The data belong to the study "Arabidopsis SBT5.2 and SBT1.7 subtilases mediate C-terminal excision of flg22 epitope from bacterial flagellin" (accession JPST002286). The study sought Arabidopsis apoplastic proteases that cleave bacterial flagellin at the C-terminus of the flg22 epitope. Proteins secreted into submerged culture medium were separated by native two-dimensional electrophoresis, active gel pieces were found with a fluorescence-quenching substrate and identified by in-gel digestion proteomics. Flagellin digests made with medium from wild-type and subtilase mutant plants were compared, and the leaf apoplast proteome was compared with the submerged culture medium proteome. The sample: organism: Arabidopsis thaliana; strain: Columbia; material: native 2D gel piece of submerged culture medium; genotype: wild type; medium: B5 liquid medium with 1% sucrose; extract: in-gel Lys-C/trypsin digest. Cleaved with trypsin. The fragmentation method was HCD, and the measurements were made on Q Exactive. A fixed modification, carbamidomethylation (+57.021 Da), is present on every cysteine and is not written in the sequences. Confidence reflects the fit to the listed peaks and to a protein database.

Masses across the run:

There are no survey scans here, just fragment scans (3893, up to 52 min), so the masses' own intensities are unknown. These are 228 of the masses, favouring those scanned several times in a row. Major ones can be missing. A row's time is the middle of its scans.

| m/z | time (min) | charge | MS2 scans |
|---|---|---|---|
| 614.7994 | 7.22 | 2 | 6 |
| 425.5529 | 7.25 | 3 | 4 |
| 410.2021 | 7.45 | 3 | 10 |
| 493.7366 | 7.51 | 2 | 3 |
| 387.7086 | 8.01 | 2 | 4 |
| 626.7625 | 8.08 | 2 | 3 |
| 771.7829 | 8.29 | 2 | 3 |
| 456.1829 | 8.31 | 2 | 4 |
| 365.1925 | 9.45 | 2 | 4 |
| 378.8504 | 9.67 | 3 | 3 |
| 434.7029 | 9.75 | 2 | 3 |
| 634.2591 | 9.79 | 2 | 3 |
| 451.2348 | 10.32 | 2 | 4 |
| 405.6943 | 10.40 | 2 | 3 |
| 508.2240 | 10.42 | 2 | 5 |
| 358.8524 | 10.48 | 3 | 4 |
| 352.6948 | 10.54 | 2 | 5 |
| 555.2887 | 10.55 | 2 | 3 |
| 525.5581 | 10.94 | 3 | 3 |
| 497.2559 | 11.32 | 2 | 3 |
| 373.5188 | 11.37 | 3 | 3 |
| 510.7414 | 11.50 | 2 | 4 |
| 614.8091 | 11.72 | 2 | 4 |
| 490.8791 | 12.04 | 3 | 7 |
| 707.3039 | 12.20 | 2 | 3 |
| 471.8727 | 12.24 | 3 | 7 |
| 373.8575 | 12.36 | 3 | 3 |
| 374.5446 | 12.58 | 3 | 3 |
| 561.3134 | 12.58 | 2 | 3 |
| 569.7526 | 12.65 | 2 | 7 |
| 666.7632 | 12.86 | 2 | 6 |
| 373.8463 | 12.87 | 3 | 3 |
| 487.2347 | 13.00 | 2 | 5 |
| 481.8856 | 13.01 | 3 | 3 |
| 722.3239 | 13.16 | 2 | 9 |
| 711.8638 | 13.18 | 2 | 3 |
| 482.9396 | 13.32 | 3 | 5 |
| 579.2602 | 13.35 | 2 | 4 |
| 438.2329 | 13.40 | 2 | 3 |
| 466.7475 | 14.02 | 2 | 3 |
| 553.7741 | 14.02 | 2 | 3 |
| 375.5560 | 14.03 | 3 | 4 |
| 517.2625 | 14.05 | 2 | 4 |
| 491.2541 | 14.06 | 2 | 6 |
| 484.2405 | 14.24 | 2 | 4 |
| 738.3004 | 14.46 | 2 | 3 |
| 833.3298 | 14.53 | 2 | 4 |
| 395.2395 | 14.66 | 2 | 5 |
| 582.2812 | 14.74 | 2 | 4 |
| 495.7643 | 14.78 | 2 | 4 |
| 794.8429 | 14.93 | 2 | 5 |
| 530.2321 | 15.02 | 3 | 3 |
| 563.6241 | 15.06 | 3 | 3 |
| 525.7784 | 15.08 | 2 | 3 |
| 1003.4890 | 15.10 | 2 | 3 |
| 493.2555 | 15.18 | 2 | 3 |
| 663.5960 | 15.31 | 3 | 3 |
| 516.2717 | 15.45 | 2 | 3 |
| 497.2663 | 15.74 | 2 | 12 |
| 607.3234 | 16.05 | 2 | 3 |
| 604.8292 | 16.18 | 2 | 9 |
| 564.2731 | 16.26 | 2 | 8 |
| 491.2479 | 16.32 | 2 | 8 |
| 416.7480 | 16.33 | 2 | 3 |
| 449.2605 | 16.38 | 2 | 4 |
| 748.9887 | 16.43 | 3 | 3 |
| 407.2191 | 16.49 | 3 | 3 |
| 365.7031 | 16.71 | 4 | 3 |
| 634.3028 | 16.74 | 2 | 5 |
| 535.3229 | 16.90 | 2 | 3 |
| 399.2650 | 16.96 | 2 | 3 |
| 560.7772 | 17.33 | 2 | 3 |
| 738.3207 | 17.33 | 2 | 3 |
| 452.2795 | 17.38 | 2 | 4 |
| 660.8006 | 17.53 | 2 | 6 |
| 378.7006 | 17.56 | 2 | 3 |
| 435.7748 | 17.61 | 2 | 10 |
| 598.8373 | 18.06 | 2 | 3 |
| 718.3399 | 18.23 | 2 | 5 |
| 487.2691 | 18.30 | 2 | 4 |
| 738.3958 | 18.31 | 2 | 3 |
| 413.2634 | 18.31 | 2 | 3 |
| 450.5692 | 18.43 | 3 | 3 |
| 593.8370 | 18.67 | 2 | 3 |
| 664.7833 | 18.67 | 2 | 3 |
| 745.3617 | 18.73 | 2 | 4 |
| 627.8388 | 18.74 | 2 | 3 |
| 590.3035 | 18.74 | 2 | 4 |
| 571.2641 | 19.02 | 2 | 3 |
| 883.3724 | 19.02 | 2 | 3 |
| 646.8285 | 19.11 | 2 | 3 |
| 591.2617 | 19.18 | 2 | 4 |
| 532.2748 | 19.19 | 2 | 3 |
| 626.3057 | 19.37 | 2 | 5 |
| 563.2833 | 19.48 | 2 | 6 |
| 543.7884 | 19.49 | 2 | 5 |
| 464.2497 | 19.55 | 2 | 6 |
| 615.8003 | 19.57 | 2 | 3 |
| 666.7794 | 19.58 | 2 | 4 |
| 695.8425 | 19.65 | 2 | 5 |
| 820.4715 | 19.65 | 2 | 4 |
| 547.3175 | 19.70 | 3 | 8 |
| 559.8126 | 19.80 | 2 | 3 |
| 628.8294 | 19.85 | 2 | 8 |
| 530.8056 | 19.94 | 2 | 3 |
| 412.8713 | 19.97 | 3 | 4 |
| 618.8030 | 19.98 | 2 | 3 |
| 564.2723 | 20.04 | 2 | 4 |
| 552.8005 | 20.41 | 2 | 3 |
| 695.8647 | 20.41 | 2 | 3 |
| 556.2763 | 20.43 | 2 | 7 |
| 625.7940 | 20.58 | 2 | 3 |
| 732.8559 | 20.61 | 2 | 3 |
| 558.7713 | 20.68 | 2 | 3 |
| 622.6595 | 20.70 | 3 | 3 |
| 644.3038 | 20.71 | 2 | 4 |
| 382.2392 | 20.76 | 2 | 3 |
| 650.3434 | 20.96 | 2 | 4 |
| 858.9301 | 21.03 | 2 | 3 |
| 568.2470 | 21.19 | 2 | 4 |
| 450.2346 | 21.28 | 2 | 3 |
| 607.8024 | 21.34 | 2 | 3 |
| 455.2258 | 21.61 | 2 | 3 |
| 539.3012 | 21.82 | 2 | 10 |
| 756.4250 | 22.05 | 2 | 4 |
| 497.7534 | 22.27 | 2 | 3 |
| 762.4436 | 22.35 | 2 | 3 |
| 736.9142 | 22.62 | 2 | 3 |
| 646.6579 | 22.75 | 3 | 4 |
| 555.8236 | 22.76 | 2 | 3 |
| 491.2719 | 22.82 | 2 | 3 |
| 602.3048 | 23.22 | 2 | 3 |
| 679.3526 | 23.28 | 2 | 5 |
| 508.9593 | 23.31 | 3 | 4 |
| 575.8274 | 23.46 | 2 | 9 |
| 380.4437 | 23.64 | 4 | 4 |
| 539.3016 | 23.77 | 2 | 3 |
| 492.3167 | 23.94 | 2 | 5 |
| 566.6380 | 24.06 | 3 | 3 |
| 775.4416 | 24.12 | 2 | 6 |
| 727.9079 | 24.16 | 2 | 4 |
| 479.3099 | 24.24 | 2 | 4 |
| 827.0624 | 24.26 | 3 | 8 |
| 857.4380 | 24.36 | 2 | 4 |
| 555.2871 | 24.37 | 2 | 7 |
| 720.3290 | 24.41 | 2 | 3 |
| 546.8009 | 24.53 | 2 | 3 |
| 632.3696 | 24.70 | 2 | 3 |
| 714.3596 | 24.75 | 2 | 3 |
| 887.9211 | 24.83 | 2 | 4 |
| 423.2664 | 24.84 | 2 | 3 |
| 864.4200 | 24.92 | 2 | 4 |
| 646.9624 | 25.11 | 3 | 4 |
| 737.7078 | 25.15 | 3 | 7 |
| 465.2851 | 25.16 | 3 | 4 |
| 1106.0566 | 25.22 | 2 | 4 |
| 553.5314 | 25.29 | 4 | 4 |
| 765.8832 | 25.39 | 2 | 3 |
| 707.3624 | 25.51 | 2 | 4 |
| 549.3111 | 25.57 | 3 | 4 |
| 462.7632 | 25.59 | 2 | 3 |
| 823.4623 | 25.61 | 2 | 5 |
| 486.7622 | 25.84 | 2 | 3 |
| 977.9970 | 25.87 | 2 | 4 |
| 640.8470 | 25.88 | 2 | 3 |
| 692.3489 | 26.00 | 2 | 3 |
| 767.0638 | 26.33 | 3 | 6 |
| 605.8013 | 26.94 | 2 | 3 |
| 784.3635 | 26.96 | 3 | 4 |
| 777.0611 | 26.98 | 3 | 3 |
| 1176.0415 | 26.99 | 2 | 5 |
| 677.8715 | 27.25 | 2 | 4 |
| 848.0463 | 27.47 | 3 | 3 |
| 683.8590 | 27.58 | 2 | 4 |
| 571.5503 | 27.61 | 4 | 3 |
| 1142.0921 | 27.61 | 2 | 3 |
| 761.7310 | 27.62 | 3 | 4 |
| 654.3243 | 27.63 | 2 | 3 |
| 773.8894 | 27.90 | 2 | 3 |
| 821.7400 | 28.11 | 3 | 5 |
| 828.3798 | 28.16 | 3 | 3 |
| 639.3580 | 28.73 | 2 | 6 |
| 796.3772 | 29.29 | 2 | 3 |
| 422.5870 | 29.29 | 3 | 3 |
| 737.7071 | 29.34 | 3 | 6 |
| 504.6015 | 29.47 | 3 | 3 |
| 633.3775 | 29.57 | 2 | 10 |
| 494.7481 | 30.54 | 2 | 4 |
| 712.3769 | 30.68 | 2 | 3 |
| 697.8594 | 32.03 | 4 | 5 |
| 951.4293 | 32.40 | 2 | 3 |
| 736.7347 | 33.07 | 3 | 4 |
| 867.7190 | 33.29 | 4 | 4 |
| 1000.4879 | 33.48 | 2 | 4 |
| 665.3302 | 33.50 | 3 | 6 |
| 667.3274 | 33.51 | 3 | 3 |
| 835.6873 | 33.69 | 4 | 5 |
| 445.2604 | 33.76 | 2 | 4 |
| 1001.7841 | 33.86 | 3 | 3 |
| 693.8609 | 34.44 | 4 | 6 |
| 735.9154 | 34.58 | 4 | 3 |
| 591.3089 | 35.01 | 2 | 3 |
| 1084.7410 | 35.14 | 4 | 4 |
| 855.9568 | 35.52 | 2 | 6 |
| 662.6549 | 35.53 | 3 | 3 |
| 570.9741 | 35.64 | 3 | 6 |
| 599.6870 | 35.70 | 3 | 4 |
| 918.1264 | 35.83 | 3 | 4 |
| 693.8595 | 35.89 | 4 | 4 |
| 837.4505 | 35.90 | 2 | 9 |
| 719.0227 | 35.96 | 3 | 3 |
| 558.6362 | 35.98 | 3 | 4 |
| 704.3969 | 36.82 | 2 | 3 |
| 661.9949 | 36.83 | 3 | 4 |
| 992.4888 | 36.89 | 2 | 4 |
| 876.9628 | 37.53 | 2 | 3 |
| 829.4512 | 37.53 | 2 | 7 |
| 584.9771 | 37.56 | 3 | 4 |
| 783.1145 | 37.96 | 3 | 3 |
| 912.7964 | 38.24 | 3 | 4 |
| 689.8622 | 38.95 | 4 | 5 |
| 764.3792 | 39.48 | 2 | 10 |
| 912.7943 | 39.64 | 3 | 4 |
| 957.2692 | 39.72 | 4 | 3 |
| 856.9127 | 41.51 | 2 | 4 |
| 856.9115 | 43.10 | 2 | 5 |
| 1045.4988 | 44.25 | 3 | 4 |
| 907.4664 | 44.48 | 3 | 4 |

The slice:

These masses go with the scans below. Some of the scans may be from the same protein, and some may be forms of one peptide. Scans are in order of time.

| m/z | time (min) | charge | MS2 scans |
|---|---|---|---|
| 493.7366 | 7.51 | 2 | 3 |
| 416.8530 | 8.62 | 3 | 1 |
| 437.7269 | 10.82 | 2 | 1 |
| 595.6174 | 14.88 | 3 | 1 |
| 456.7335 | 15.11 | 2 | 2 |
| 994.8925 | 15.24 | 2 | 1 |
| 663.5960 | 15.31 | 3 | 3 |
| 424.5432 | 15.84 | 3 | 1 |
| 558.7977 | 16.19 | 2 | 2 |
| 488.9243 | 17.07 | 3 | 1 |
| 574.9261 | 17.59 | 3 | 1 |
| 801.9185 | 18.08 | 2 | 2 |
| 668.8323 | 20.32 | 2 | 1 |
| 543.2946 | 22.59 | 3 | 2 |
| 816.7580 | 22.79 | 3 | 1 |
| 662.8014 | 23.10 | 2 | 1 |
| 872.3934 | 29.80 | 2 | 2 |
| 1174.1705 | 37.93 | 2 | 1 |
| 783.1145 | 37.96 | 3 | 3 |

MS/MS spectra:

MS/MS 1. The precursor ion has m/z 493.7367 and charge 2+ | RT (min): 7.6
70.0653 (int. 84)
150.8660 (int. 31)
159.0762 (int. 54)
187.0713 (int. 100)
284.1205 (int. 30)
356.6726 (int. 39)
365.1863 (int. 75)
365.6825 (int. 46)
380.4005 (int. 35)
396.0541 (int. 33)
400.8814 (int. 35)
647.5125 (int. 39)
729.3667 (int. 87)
Assignment: DAAPNANSAR
Estimated confidence: 60%
Also possible: something else 40%
Matched peaks: imm(P) at 70.0653; a2 at 159.0762; b2 at 187.0713; y7-NH3 2+ at 356.6726; y7 2+ at 365.1863; y7 at 729.3667

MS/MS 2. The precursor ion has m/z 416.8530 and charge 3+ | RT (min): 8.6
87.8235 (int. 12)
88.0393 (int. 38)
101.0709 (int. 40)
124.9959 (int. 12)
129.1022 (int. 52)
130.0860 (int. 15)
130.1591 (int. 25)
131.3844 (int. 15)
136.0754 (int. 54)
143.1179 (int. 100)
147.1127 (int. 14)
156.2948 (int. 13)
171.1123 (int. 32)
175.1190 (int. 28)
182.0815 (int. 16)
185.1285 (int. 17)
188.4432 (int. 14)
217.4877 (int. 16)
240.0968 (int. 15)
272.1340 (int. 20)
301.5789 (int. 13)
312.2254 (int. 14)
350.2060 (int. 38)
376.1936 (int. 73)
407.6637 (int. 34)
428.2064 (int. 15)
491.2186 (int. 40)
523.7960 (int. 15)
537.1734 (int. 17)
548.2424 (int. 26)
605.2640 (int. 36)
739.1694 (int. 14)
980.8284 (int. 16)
Assignment: GLQETDGGDSNR
Estimated confidence: 99%
Matched peaks: imm(D) at 88.0393; imm(Q) at 101.0709; a2 at 143.1179; b2 at 171.1123; y1 at 175.1190; y2-NH3 at 272.1340; y3 at 376.1936; y4 at 491.2186; y5 at 548.2424; y6 at 605.2640

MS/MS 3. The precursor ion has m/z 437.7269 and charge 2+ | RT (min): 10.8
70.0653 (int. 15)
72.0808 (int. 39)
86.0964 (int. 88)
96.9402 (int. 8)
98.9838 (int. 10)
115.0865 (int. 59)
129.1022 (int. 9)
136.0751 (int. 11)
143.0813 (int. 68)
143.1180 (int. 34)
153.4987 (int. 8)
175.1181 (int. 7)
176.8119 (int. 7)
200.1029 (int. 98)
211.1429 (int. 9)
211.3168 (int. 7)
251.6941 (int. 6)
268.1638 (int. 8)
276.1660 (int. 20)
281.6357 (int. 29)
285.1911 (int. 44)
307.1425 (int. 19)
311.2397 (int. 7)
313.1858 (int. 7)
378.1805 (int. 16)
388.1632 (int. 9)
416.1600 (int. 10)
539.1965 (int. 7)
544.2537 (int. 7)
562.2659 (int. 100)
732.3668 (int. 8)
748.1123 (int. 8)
Assignment: AAGLPSACK
Estimated confidence: 99%
Matched peaks: imm(P) at 70.0653; imm(L/I) at 86.0964; a2 at 115.0865; y1-H2O at 129.1022; b2 at 143.0813; b3 at 200.1029; int(LP) at 211.1429; int(GLP) at 268.1638; y5 2+ at 281.6357; a4 at 285.1911; y2 at 307.1425; b4 at 313.1858; y3 at 378.1805; int(PSAC) at 416.1600; y5-H2O at 544.2537; y5 at 562.2659; y7 at 732.3668

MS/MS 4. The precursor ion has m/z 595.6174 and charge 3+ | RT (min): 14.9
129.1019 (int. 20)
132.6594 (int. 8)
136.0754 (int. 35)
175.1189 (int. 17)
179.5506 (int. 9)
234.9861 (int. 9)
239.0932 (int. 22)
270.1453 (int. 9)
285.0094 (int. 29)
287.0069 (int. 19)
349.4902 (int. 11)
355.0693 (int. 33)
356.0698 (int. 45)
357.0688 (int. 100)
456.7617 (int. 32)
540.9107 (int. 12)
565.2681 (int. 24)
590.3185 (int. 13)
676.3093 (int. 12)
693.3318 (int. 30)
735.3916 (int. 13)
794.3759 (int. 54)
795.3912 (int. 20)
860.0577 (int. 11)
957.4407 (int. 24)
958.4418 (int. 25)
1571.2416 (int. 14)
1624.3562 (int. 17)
Assignment: QNCKPTVYTQNFER
Estimated confidence: 90%
Matched peaks: imm(Y) at 136.0754; y1 at 175.1189; y4 at 565.2681; y5-NH3 at 676.3093; y5 at 693.3318; y6 at 794.3759; y7 at 957.4407; y7 13C at 958.4418

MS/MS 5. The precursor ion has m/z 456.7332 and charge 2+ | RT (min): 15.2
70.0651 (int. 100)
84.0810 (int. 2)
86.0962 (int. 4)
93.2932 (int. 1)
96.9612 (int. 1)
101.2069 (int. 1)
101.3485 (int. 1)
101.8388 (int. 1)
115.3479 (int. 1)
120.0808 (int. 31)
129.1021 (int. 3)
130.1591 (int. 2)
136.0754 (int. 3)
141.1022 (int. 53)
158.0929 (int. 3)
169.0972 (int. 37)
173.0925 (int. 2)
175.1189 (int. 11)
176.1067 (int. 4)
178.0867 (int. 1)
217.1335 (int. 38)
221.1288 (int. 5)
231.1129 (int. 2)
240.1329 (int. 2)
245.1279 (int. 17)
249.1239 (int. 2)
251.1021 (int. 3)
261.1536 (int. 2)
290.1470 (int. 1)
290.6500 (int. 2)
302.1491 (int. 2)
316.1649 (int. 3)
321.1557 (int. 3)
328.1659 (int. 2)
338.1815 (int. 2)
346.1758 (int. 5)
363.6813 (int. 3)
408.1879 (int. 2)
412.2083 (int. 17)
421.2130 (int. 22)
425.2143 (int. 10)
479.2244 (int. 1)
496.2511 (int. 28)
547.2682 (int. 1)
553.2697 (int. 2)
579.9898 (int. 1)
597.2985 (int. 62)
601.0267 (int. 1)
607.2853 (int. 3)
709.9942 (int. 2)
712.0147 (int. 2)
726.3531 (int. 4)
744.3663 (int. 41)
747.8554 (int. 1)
Assignment: APFTASYR
Estimated confidence: 99%
Matched peaks: imm(P) at 70.0651; imm(F) at 120.0808; imm(Y) at 136.0754; a2 at 141.1022; y1-NH3 at 158.0929; b2 at 169.0972; int(TA) at 173.0925; y1 at 175.1189; int(PF-CO) at 217.1335; int(FT-CO) at 221.1288; int(FT-H2O) at 231.1129; int(PF) at 245.1279; int(FT) at 249.1239; int(SY) at 251.1021; y5-H2O 2+ at 290.1470; b3 at 316.1649; y2-NH3 at 321.1557; int(PFT-H2O) at 328.1659; y2 at 338.1815; int(PFT) at 346.1758; y6-H2O 2+ at 363.6813; y3-NH3 at 408.1879; y7-H2O 2+ at 412.2083; y7 2+ at 421.2130; y3 at 425.2143; y4-NH3 at 479.2244; y4 at 496.2511; y5 at 597.2985; y6-H2O at 726.3531; y6 at 744.3663

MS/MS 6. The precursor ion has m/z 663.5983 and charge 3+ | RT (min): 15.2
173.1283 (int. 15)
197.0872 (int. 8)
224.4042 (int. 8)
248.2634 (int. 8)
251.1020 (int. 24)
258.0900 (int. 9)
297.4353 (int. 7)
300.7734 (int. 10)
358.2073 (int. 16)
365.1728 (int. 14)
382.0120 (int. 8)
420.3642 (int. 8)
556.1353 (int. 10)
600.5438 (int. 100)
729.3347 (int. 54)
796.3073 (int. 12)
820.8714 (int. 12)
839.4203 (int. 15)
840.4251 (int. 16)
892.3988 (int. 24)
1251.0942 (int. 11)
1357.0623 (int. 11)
Assignment: DYCDENATQYPCNPNK
Estimated confidence: 60%
Also possible: something else 40%
Matched peaks: a2 at 251.1020; y3 at 358.2073; y6 2+ at 365.1728; y6 at 729.3347; y7 at 892.3988

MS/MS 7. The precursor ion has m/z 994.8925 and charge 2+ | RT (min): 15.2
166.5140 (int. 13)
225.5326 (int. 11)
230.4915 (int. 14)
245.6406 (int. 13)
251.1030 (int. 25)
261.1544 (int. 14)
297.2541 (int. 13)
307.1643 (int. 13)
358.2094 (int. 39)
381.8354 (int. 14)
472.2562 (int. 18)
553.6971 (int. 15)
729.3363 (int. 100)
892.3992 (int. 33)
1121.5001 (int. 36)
Assignment: DYCDENATQYPCNPNK
Estimated confidence: 90%
Matched peaks: a2 at 251.1030; y2 at 261.1544; y3 at 358.2094; y4 at 472.2562; y6 at 729.3363; y7 at 892.3992; y9 at 1121.5001

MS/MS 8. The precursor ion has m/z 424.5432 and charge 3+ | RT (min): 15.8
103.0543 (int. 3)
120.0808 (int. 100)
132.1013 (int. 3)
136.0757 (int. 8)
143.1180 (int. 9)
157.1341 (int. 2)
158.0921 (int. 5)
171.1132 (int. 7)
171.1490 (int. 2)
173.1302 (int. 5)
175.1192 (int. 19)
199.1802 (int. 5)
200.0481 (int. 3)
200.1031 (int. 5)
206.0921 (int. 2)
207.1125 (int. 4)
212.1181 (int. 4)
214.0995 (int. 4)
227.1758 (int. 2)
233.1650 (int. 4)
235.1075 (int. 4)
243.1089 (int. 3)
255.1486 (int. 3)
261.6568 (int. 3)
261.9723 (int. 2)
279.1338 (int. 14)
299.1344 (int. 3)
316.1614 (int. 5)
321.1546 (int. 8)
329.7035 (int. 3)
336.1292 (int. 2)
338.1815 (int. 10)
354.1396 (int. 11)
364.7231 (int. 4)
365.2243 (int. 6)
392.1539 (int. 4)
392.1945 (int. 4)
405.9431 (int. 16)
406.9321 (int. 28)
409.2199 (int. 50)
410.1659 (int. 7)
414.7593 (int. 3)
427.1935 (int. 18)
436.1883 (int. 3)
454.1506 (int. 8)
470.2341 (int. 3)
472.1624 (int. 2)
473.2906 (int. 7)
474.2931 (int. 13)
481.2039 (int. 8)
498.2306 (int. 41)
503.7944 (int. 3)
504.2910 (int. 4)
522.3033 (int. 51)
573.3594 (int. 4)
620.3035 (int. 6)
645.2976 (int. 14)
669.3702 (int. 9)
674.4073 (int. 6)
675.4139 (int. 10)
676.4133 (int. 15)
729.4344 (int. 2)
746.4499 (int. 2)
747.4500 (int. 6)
Assignment: VM(ox)M(ox)IDQVTFR
Estimated confidence: 35%
Also possible: something else 65%
Matched peaks: imm(F) at 120.0808; y1-NH3 at 158.0921; y1 at 175.1192; y3 2+ at 212.1181; y4 2+ at 261.6568; y4-H2O at 504.2910; y4 at 522.3033

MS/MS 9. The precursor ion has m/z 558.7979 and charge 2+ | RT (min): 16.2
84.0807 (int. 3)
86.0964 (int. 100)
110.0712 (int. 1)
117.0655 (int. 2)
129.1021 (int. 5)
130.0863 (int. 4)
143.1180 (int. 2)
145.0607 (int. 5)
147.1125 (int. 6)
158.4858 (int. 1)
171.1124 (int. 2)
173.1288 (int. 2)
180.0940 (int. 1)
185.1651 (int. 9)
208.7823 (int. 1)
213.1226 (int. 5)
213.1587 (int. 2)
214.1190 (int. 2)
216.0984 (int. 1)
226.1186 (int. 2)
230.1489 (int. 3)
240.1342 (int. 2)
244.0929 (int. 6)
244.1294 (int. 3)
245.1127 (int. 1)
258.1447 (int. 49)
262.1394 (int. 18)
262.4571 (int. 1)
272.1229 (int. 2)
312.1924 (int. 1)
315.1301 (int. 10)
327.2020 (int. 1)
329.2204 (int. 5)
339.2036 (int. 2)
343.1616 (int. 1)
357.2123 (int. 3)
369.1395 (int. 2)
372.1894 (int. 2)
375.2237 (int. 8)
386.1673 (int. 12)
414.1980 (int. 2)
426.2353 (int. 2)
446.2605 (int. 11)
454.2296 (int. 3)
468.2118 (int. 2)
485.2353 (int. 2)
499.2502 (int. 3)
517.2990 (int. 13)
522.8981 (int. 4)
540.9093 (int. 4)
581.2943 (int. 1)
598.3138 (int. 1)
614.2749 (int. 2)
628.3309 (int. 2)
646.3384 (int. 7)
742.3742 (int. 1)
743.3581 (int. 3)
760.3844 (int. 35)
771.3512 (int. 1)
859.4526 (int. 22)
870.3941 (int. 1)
Assignment: SGLVNEAAIDK
Estimated confidence: 99%
Matched peaks: imm(K-NH3) at 84.0807; imm(L/I) at 86.0964; a2 at 117.0655; y1-H2O at 129.1021; y1-NH3 at 130.0863; int(GL-CO) at 143.1180; b2 at 145.0607; y1 at 147.1125; int(GL) at 171.1124; int(LV-CO) at 185.1651; int(LV) at 213.1587; int(VN) at 214.1190; int(NE-CO) at 216.0984; a3 at 230.1489; b3-H2O at 240.1342; int(NE) at 244.0929; y2-H2O at 244.1294; y2-NH3 at 245.1127; b3 at 258.1447; y2 at 262.1394; int(EAA) at 272.1229; int(NEA) at 315.1301; int(LVN) at 327.2020; a4 at 329.2204; b4-H2O at 339.2036; int(VNE) at 343.1616; b4 at 357.2123; y3 at 375.2237; int(NEAA) at 386.1673; int(VNEA) at 414.1980; y4 at 446.2605; b5-NH3 at 454.2296; y5 at 517.2990; y6-H2O at 628.3309; y6 at 646.3384; b8 at 742.3742; y7-NH3 at 743.3581; y7 at 760.3844; y8 at 859.4526

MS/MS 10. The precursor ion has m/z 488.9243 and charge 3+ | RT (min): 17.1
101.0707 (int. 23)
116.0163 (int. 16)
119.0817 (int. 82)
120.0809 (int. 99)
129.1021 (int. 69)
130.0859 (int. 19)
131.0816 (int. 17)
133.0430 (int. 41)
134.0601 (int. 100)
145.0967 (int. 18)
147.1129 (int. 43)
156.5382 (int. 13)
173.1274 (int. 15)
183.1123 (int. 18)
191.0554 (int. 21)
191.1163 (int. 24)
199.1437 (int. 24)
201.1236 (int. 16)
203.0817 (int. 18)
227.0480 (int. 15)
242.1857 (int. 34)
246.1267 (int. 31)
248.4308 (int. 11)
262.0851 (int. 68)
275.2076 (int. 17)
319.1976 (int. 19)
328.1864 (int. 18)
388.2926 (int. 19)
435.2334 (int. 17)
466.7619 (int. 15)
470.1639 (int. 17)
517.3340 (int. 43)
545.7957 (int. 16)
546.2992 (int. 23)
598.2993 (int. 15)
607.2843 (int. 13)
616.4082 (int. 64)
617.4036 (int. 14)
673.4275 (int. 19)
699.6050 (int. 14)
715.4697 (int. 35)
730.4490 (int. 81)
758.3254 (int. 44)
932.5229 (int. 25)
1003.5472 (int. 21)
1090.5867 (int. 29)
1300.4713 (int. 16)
Assignment: TCISAGCVVELKK
Estimated confidence: 99%
Matched peaks: y1-H2O at 129.1021; y1-NH3 at 130.0859; imm(C(cam)) at 133.0430; y1 at 147.1129; b2 at 262.0851; y2 at 275.2076; int(VVE) at 328.1864; y3 at 388.2926; y8 2+ at 466.7619; y4 at 517.3340; y10 2+ at 545.7957; y5 at 616.4082; y6 at 715.4697; y8 at 932.5229; y9 at 1003.5472; y10 at 1090.5867

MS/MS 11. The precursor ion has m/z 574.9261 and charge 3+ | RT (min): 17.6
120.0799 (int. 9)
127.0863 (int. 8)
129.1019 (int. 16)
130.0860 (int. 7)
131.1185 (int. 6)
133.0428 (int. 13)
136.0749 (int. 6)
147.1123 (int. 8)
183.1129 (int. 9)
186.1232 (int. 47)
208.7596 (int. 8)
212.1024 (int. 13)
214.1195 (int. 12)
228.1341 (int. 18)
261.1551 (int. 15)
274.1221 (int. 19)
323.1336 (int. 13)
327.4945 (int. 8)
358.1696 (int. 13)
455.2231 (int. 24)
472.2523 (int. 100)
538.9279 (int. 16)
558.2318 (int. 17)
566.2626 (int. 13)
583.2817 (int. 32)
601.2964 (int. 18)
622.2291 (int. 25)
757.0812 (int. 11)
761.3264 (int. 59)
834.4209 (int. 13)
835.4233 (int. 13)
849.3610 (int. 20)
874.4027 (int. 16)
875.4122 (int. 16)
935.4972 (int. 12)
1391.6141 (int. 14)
Assignment: (ac)-MEDKIQSDDFTSHK
Estimated confidence: 60%
Also possible: something else 40%
Matched peaks: imm(F) at 120.0799; y1-H2O at 129.1019; y1-NH3 at 130.0860; y1 at 147.1123; y4-NH3 at 455.2231; y4 at 472.2523; y7 at 849.3610; b7 at 874.4027; b7 13C at 875.4122

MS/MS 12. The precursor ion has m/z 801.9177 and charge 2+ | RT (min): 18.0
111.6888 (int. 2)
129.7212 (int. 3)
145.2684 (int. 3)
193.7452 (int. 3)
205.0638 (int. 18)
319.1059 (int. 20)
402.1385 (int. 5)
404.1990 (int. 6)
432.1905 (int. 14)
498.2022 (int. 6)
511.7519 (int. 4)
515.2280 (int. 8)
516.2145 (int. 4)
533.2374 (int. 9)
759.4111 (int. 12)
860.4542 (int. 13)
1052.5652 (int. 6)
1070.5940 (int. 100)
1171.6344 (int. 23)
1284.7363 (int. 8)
Assignment: M(ox)GNITPLTGTQGQIR
Estimated confidence: 90%
Matched peaks: b2 at 205.0638; b3 at 319.1059; b4 at 432.1905; b5-H2O at 515.2280; b5-NH3 at 516.2145; b5 at 533.2374; y7 at 759.4111; y8 at 860.4542; y10 at 1070.5940; y11 at 1171.6344; y12 at 1284.7363

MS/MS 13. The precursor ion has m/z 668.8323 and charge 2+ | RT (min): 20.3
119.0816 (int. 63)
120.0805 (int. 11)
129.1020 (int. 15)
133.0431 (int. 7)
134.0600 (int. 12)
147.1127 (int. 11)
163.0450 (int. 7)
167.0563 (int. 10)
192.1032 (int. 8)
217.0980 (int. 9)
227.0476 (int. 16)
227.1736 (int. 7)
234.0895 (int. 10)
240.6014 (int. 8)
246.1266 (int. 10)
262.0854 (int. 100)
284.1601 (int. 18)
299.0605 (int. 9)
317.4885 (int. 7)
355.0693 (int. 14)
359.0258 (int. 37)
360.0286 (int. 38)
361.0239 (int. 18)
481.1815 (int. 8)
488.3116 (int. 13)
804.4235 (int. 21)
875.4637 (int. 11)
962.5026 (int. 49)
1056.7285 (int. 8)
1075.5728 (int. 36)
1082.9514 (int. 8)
Compared with scan 10, this peptide measures about 128.10 Da lighter. Shared peaks include that scan's b2 and y1. Moved by the same mass: scan 10's y5 to 488.3116 (y4 here), y8 to 804.4235 (y7 here), y9 to 875.4637 (y8 here), y10 to 962.5026 (y9 here).
Assignment: TCISAGCVVELK
Estimated confidence: 99%
Matched peaks: y1-H2O at 129.1020; imm(C(cam)) at 133.0431; y1 at 147.1127; a2 at 234.0895; b2 at 262.0854; y4 at 488.3116; y7 at 804.4235; y8 at 875.4637; y9 at 962.5026; y10 at 1075.5728

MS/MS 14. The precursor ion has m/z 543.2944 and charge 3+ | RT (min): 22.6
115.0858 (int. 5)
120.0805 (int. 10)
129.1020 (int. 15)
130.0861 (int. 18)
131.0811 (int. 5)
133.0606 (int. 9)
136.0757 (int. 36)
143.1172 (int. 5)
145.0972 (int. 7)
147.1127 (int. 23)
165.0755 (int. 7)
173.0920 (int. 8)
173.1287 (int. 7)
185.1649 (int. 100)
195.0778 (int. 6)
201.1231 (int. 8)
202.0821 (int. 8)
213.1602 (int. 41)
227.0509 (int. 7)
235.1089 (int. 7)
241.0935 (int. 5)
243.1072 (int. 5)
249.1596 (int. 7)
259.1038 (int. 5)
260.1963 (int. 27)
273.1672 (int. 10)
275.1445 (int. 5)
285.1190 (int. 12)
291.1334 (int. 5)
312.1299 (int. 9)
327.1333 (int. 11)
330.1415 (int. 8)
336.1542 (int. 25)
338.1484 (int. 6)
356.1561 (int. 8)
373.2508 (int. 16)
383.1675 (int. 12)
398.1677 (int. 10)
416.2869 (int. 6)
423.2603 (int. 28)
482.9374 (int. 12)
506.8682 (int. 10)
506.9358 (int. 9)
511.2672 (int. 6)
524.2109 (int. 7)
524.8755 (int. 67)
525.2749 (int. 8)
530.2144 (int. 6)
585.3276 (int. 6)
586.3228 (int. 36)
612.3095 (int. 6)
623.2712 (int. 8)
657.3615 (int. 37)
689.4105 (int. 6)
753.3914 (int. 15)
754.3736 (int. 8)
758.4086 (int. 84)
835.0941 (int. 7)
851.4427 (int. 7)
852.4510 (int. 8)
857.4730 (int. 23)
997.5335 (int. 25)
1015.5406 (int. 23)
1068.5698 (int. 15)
Assignment: LVAGNSAGTVTAYYLK
Estimated confidence: 99%
Matched peaks: y1-H2O at 129.1020; y1-NH3 at 130.0861; imm(Y) at 136.0757; int(TA-CO) at 145.0972; y1 at 147.1127; int(TA) at 173.0920; int(TV-CO) at 173.1287; a2 at 185.1649; int(TV) at 201.1231; int(NS) at 202.0821; b2 at 213.1602; int(AY) at 235.1089; int(GNS-H2O) at 241.0935; int(AGN) at 243.1072; int(GNS) at 259.1038; y2 at 260.1963; int(YY) at 327.1333; int(AGNS) at 330.1415; int(TAY) at 336.1542; int(AYY) at 398.1677; y3 at 423.2603; y4 at 586.3228; y5 at 657.3615; b9-H2O at 753.3914; b9-NH3 at 754.3736; y6 at 758.4086; b10-H2O at 852.4510; y7 at 857.4730; y9-H2O at 997.5335; y9 at 1015.5406; y10-H2O at 1068.5698

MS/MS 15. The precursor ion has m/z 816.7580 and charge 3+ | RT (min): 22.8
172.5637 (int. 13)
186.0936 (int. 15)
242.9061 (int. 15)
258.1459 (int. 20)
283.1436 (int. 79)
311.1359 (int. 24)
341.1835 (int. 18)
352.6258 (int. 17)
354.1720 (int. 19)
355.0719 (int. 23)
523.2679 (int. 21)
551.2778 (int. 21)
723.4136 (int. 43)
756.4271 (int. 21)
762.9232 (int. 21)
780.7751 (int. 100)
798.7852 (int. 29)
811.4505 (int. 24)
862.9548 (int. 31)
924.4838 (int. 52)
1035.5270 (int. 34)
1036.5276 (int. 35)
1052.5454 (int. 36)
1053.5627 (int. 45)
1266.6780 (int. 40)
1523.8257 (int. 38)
Assignment: FYGSNGVTVSGITIQNSPQTHLK
Estimated confidence: 90%
Matched peaks: int(GVT) at 258.1459; a2 at 283.1436; b2 at 311.1359; y6 at 723.4136; y8 at 924.4838; y9-NH3 at 1035.5270; y9-NH3 13C at 1036.5276; y9 at 1052.5454; y11 at 1266.6780; y14 at 1523.8257

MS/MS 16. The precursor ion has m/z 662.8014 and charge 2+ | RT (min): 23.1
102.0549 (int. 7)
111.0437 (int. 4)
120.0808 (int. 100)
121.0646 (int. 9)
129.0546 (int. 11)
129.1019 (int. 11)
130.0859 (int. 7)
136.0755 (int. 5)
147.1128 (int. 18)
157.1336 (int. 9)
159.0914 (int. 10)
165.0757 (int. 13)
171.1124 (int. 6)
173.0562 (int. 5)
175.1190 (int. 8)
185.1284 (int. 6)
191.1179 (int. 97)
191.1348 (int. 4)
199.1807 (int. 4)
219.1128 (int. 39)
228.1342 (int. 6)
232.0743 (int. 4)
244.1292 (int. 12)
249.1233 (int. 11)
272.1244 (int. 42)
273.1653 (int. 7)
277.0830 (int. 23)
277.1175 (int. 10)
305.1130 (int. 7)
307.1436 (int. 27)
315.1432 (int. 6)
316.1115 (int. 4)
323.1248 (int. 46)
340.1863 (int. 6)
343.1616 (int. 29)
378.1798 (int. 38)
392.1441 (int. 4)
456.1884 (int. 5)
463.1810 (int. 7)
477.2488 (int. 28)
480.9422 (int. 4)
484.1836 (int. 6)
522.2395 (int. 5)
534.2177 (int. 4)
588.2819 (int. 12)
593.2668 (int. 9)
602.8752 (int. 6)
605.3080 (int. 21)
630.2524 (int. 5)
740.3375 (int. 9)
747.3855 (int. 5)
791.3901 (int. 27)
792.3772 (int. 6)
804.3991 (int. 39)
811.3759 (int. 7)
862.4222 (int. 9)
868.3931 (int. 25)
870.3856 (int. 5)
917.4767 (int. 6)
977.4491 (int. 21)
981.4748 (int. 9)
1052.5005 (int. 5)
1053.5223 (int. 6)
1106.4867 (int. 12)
Assignment: AFEDAWQVACK
Estimated confidence: 99%
Matched peaks: imm(E) at 102.0549; imm(F) at 120.0808; y1-H2O at 129.1019; y1-NH3 at 130.0859; y1 at 147.1128; imm(W) at 159.0914; int(VA) at 171.1124; a2 at 191.1179; b2 at 219.1128; int(QV) at 228.1342; int(AC) at 232.0743; int(FE-CO) at 249.1233; int(FE) at 277.1175; y2 at 307.1436; int(WQ) at 315.1432; int(EDA) at 316.1115; y3 at 378.1798; int(FED) at 392.1441; b4 at 463.1810; y4 at 477.2488; b5 at 534.2177; y5-NH3 at 588.2819; y5 at 605.3080; y6 at 791.3901; y7 at 862.4222; y8 at 977.4491; y9 at 1106.4867
Probably co-isolated: DGVAIGAFAAM(ox)ER (2+), giving b2 at 173.0562; y1 at 175.1190; b3 at 272.1244; b4 at 343.1616; y5 at 593.2668; y6 at 740.3375; y7 at 811.3759; y8 at 868.3931; y9 at 981.4748

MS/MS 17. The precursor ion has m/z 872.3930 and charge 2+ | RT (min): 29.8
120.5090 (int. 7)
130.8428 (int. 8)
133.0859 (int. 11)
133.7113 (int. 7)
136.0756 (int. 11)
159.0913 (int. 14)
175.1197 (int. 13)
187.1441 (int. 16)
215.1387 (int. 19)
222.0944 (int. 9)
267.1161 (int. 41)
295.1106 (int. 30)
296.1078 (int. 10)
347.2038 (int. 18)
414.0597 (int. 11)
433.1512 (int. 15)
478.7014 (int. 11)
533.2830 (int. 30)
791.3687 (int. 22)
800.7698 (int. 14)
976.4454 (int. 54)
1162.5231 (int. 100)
Assignment: MYSSLWNAEEWATR
Estimated confidence: 99%
Matched peaks: imm(Y) at 136.0756; imm(W) at 159.0913; y1 at 175.1197; a2 at 267.1161; b2 at 295.1106; y3 at 347.2038; y4 at 533.2830; y6 at 791.3687; y8 at 976.4454; y9 at 1162.5231

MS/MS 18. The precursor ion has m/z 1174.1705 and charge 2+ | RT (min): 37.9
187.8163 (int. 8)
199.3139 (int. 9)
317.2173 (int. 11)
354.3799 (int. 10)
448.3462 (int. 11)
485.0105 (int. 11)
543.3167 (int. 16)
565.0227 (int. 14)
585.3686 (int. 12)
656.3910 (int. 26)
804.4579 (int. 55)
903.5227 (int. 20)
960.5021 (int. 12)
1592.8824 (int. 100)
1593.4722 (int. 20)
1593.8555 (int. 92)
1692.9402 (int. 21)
Assignment: VAASTLLVPSGSTFLVGPVSFLGK
Estimated confidence: 90%
Matched peaks: y3 at 317.2173; b6 at 543.3167; b7 at 656.3910; y8 at 804.4579; y9 at 903.5227; y16 at 1592.8824

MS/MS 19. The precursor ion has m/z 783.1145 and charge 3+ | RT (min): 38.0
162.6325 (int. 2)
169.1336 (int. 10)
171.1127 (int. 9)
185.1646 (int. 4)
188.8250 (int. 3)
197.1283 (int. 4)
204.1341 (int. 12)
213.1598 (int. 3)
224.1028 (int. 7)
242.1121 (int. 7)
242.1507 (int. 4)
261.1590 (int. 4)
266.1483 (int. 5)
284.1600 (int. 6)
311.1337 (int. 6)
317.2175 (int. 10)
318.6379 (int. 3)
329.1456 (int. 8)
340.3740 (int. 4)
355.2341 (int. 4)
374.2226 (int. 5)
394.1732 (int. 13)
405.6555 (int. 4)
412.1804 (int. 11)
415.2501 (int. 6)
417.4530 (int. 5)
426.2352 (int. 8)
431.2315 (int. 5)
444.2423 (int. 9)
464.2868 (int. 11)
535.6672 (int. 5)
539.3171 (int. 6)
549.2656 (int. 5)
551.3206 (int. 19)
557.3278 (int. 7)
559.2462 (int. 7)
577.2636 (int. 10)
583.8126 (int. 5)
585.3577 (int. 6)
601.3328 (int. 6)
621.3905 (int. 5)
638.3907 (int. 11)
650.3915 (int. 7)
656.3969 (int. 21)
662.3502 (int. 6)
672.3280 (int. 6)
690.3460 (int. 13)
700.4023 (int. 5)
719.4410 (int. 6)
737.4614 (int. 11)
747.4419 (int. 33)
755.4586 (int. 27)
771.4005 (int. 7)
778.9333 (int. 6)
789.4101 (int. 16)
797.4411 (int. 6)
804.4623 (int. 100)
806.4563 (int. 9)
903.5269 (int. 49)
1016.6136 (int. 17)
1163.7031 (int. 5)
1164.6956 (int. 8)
Same neutral mass as scan 18, at another charge and at about the same time. The peaks in common include scan 18's b7, y3, y8 and y9.
Assignment: VAASTLLVPSGSTFLVGPVSFLGK
Estimated confidence: 99%
Matched peaks: int(VP-CO) at 169.1336; b2 at 171.1127; int(LV-CO) at 185.1646; int(VP) at 197.1283; y2 at 204.1341; int(LV) at 213.1598; int(PSG-H2O) at 224.1028; int(PSG) at 242.1121; b3 at 242.1507; int(FL) at 261.1590; int(VPS-H2O) at 266.1483; int(VPS) at 284.1600; y3 at 317.2175; int(PSGS) at 329.1456; y7 2+ at 374.2226; int(PVSF) at 431.2315; y4 at 464.2868; y5 at 551.3206; int(PSGSTF) at 577.2636; int(PVSFLG) at 601.3328; b7-H2O at 638.3907; y6 at 650.3915; b7 at 656.3969; b8-H2O at 737.4614; y7 at 747.4419; b8 at 755.4586; y8 at 804.4623; y9 at 903.5269; y10 at 1016.6136

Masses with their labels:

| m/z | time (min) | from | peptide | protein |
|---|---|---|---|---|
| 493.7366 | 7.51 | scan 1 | DAAPNANSAR (uncertain) | PER32 (or a close relative), if the peptide is right |
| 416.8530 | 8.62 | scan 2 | GLQETDGGDSNR | BXL4 |
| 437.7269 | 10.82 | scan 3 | AAGLPSACK | LTP2 |
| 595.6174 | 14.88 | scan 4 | QNCKPTVYTQNFER | T9A21.100 |
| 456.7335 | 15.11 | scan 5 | APFTASYR | XTH23 (or a close relative) |
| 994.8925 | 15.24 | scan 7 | DYCDENATQYPCNPNK | EP3 |
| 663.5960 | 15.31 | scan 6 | DYCDENATQYPCNPNK (uncertain) | EP3, if the peptide is right |
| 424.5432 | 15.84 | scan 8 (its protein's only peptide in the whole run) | VM(ox)M(ox)IDQVTFR (only a guess) | RNA-binding (RRM/RBD/RNP motifs) family protein (A0A1P8ARS1), if the peptide is right (rests on one peptide) |
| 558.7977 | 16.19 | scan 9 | SGLVNEAAIDK | BXL4 |
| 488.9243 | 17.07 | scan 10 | TCISAGCVVELKK | T9A21.100 |
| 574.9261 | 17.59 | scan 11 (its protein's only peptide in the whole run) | (ac)-MEDKIQSDDFTSHK (uncertain) | DTX54, if the peptide is right (rests on one peptide) |
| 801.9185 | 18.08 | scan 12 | M(ox)GNITPLTGTQGQIR | PER32 |
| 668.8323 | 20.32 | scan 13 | TCISAGCVVELK | T9A21.100 |
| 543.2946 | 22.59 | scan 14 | LVAGNSAGTVTAYYLK | XTH23 |
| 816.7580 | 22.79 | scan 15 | FYGSNGVTVSGITIQNSPQTHLK | hypothetical protein (A0A178ULF7) |
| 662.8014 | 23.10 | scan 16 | AFEDAWQVACK | hypothetical protein (A0A178ULF7) |
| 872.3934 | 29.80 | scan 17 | MYSSLWNAEEWATR | XTH23 |
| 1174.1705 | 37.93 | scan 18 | VAASTLLVPSGSTFLVGPVSFLGK | hypothetical protein (A0A178ULF7) |
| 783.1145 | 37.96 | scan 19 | VAASTLLVPSGSTFLVGPVSFLGK | hypothetical protein (A0A178ULF7) |

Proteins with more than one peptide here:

- Scans 2 and 9: 2 peptides of Beta-D-xylosidase 4 (BXL4, Q9FLG1, Arabidopsis thaliana). These scans cover residues 206-217 and 355-365 of its 784 residues.
- Scans 4, 10 and 13: 3 peptides of Receptor serine/threonine kinase-like protein (T9A21.100, O49728, Arabidopsis thaliana). These scans cover residues 129-141 and 180-193 of its 687 residues.
- Scans 5, 14 and 17: 3 peptides of Probable xyloglucan endotransglucosylase/hydrolase protein 23 (XTH23, Q38910, Arabidopsis thaliana). These scans cover residues 77-92, 184-197 and 208-215 of its 286 residues. 1 of the peptides could also come from a close relative.
- Scans 15, 16, 18 and 19: 3 peptides of hypothetical protein (AXX17_At5g14140, A0A178ULF7, Arabidopsis thaliana). These scans cover residues 69-103 and 176-198 of its 435 residues.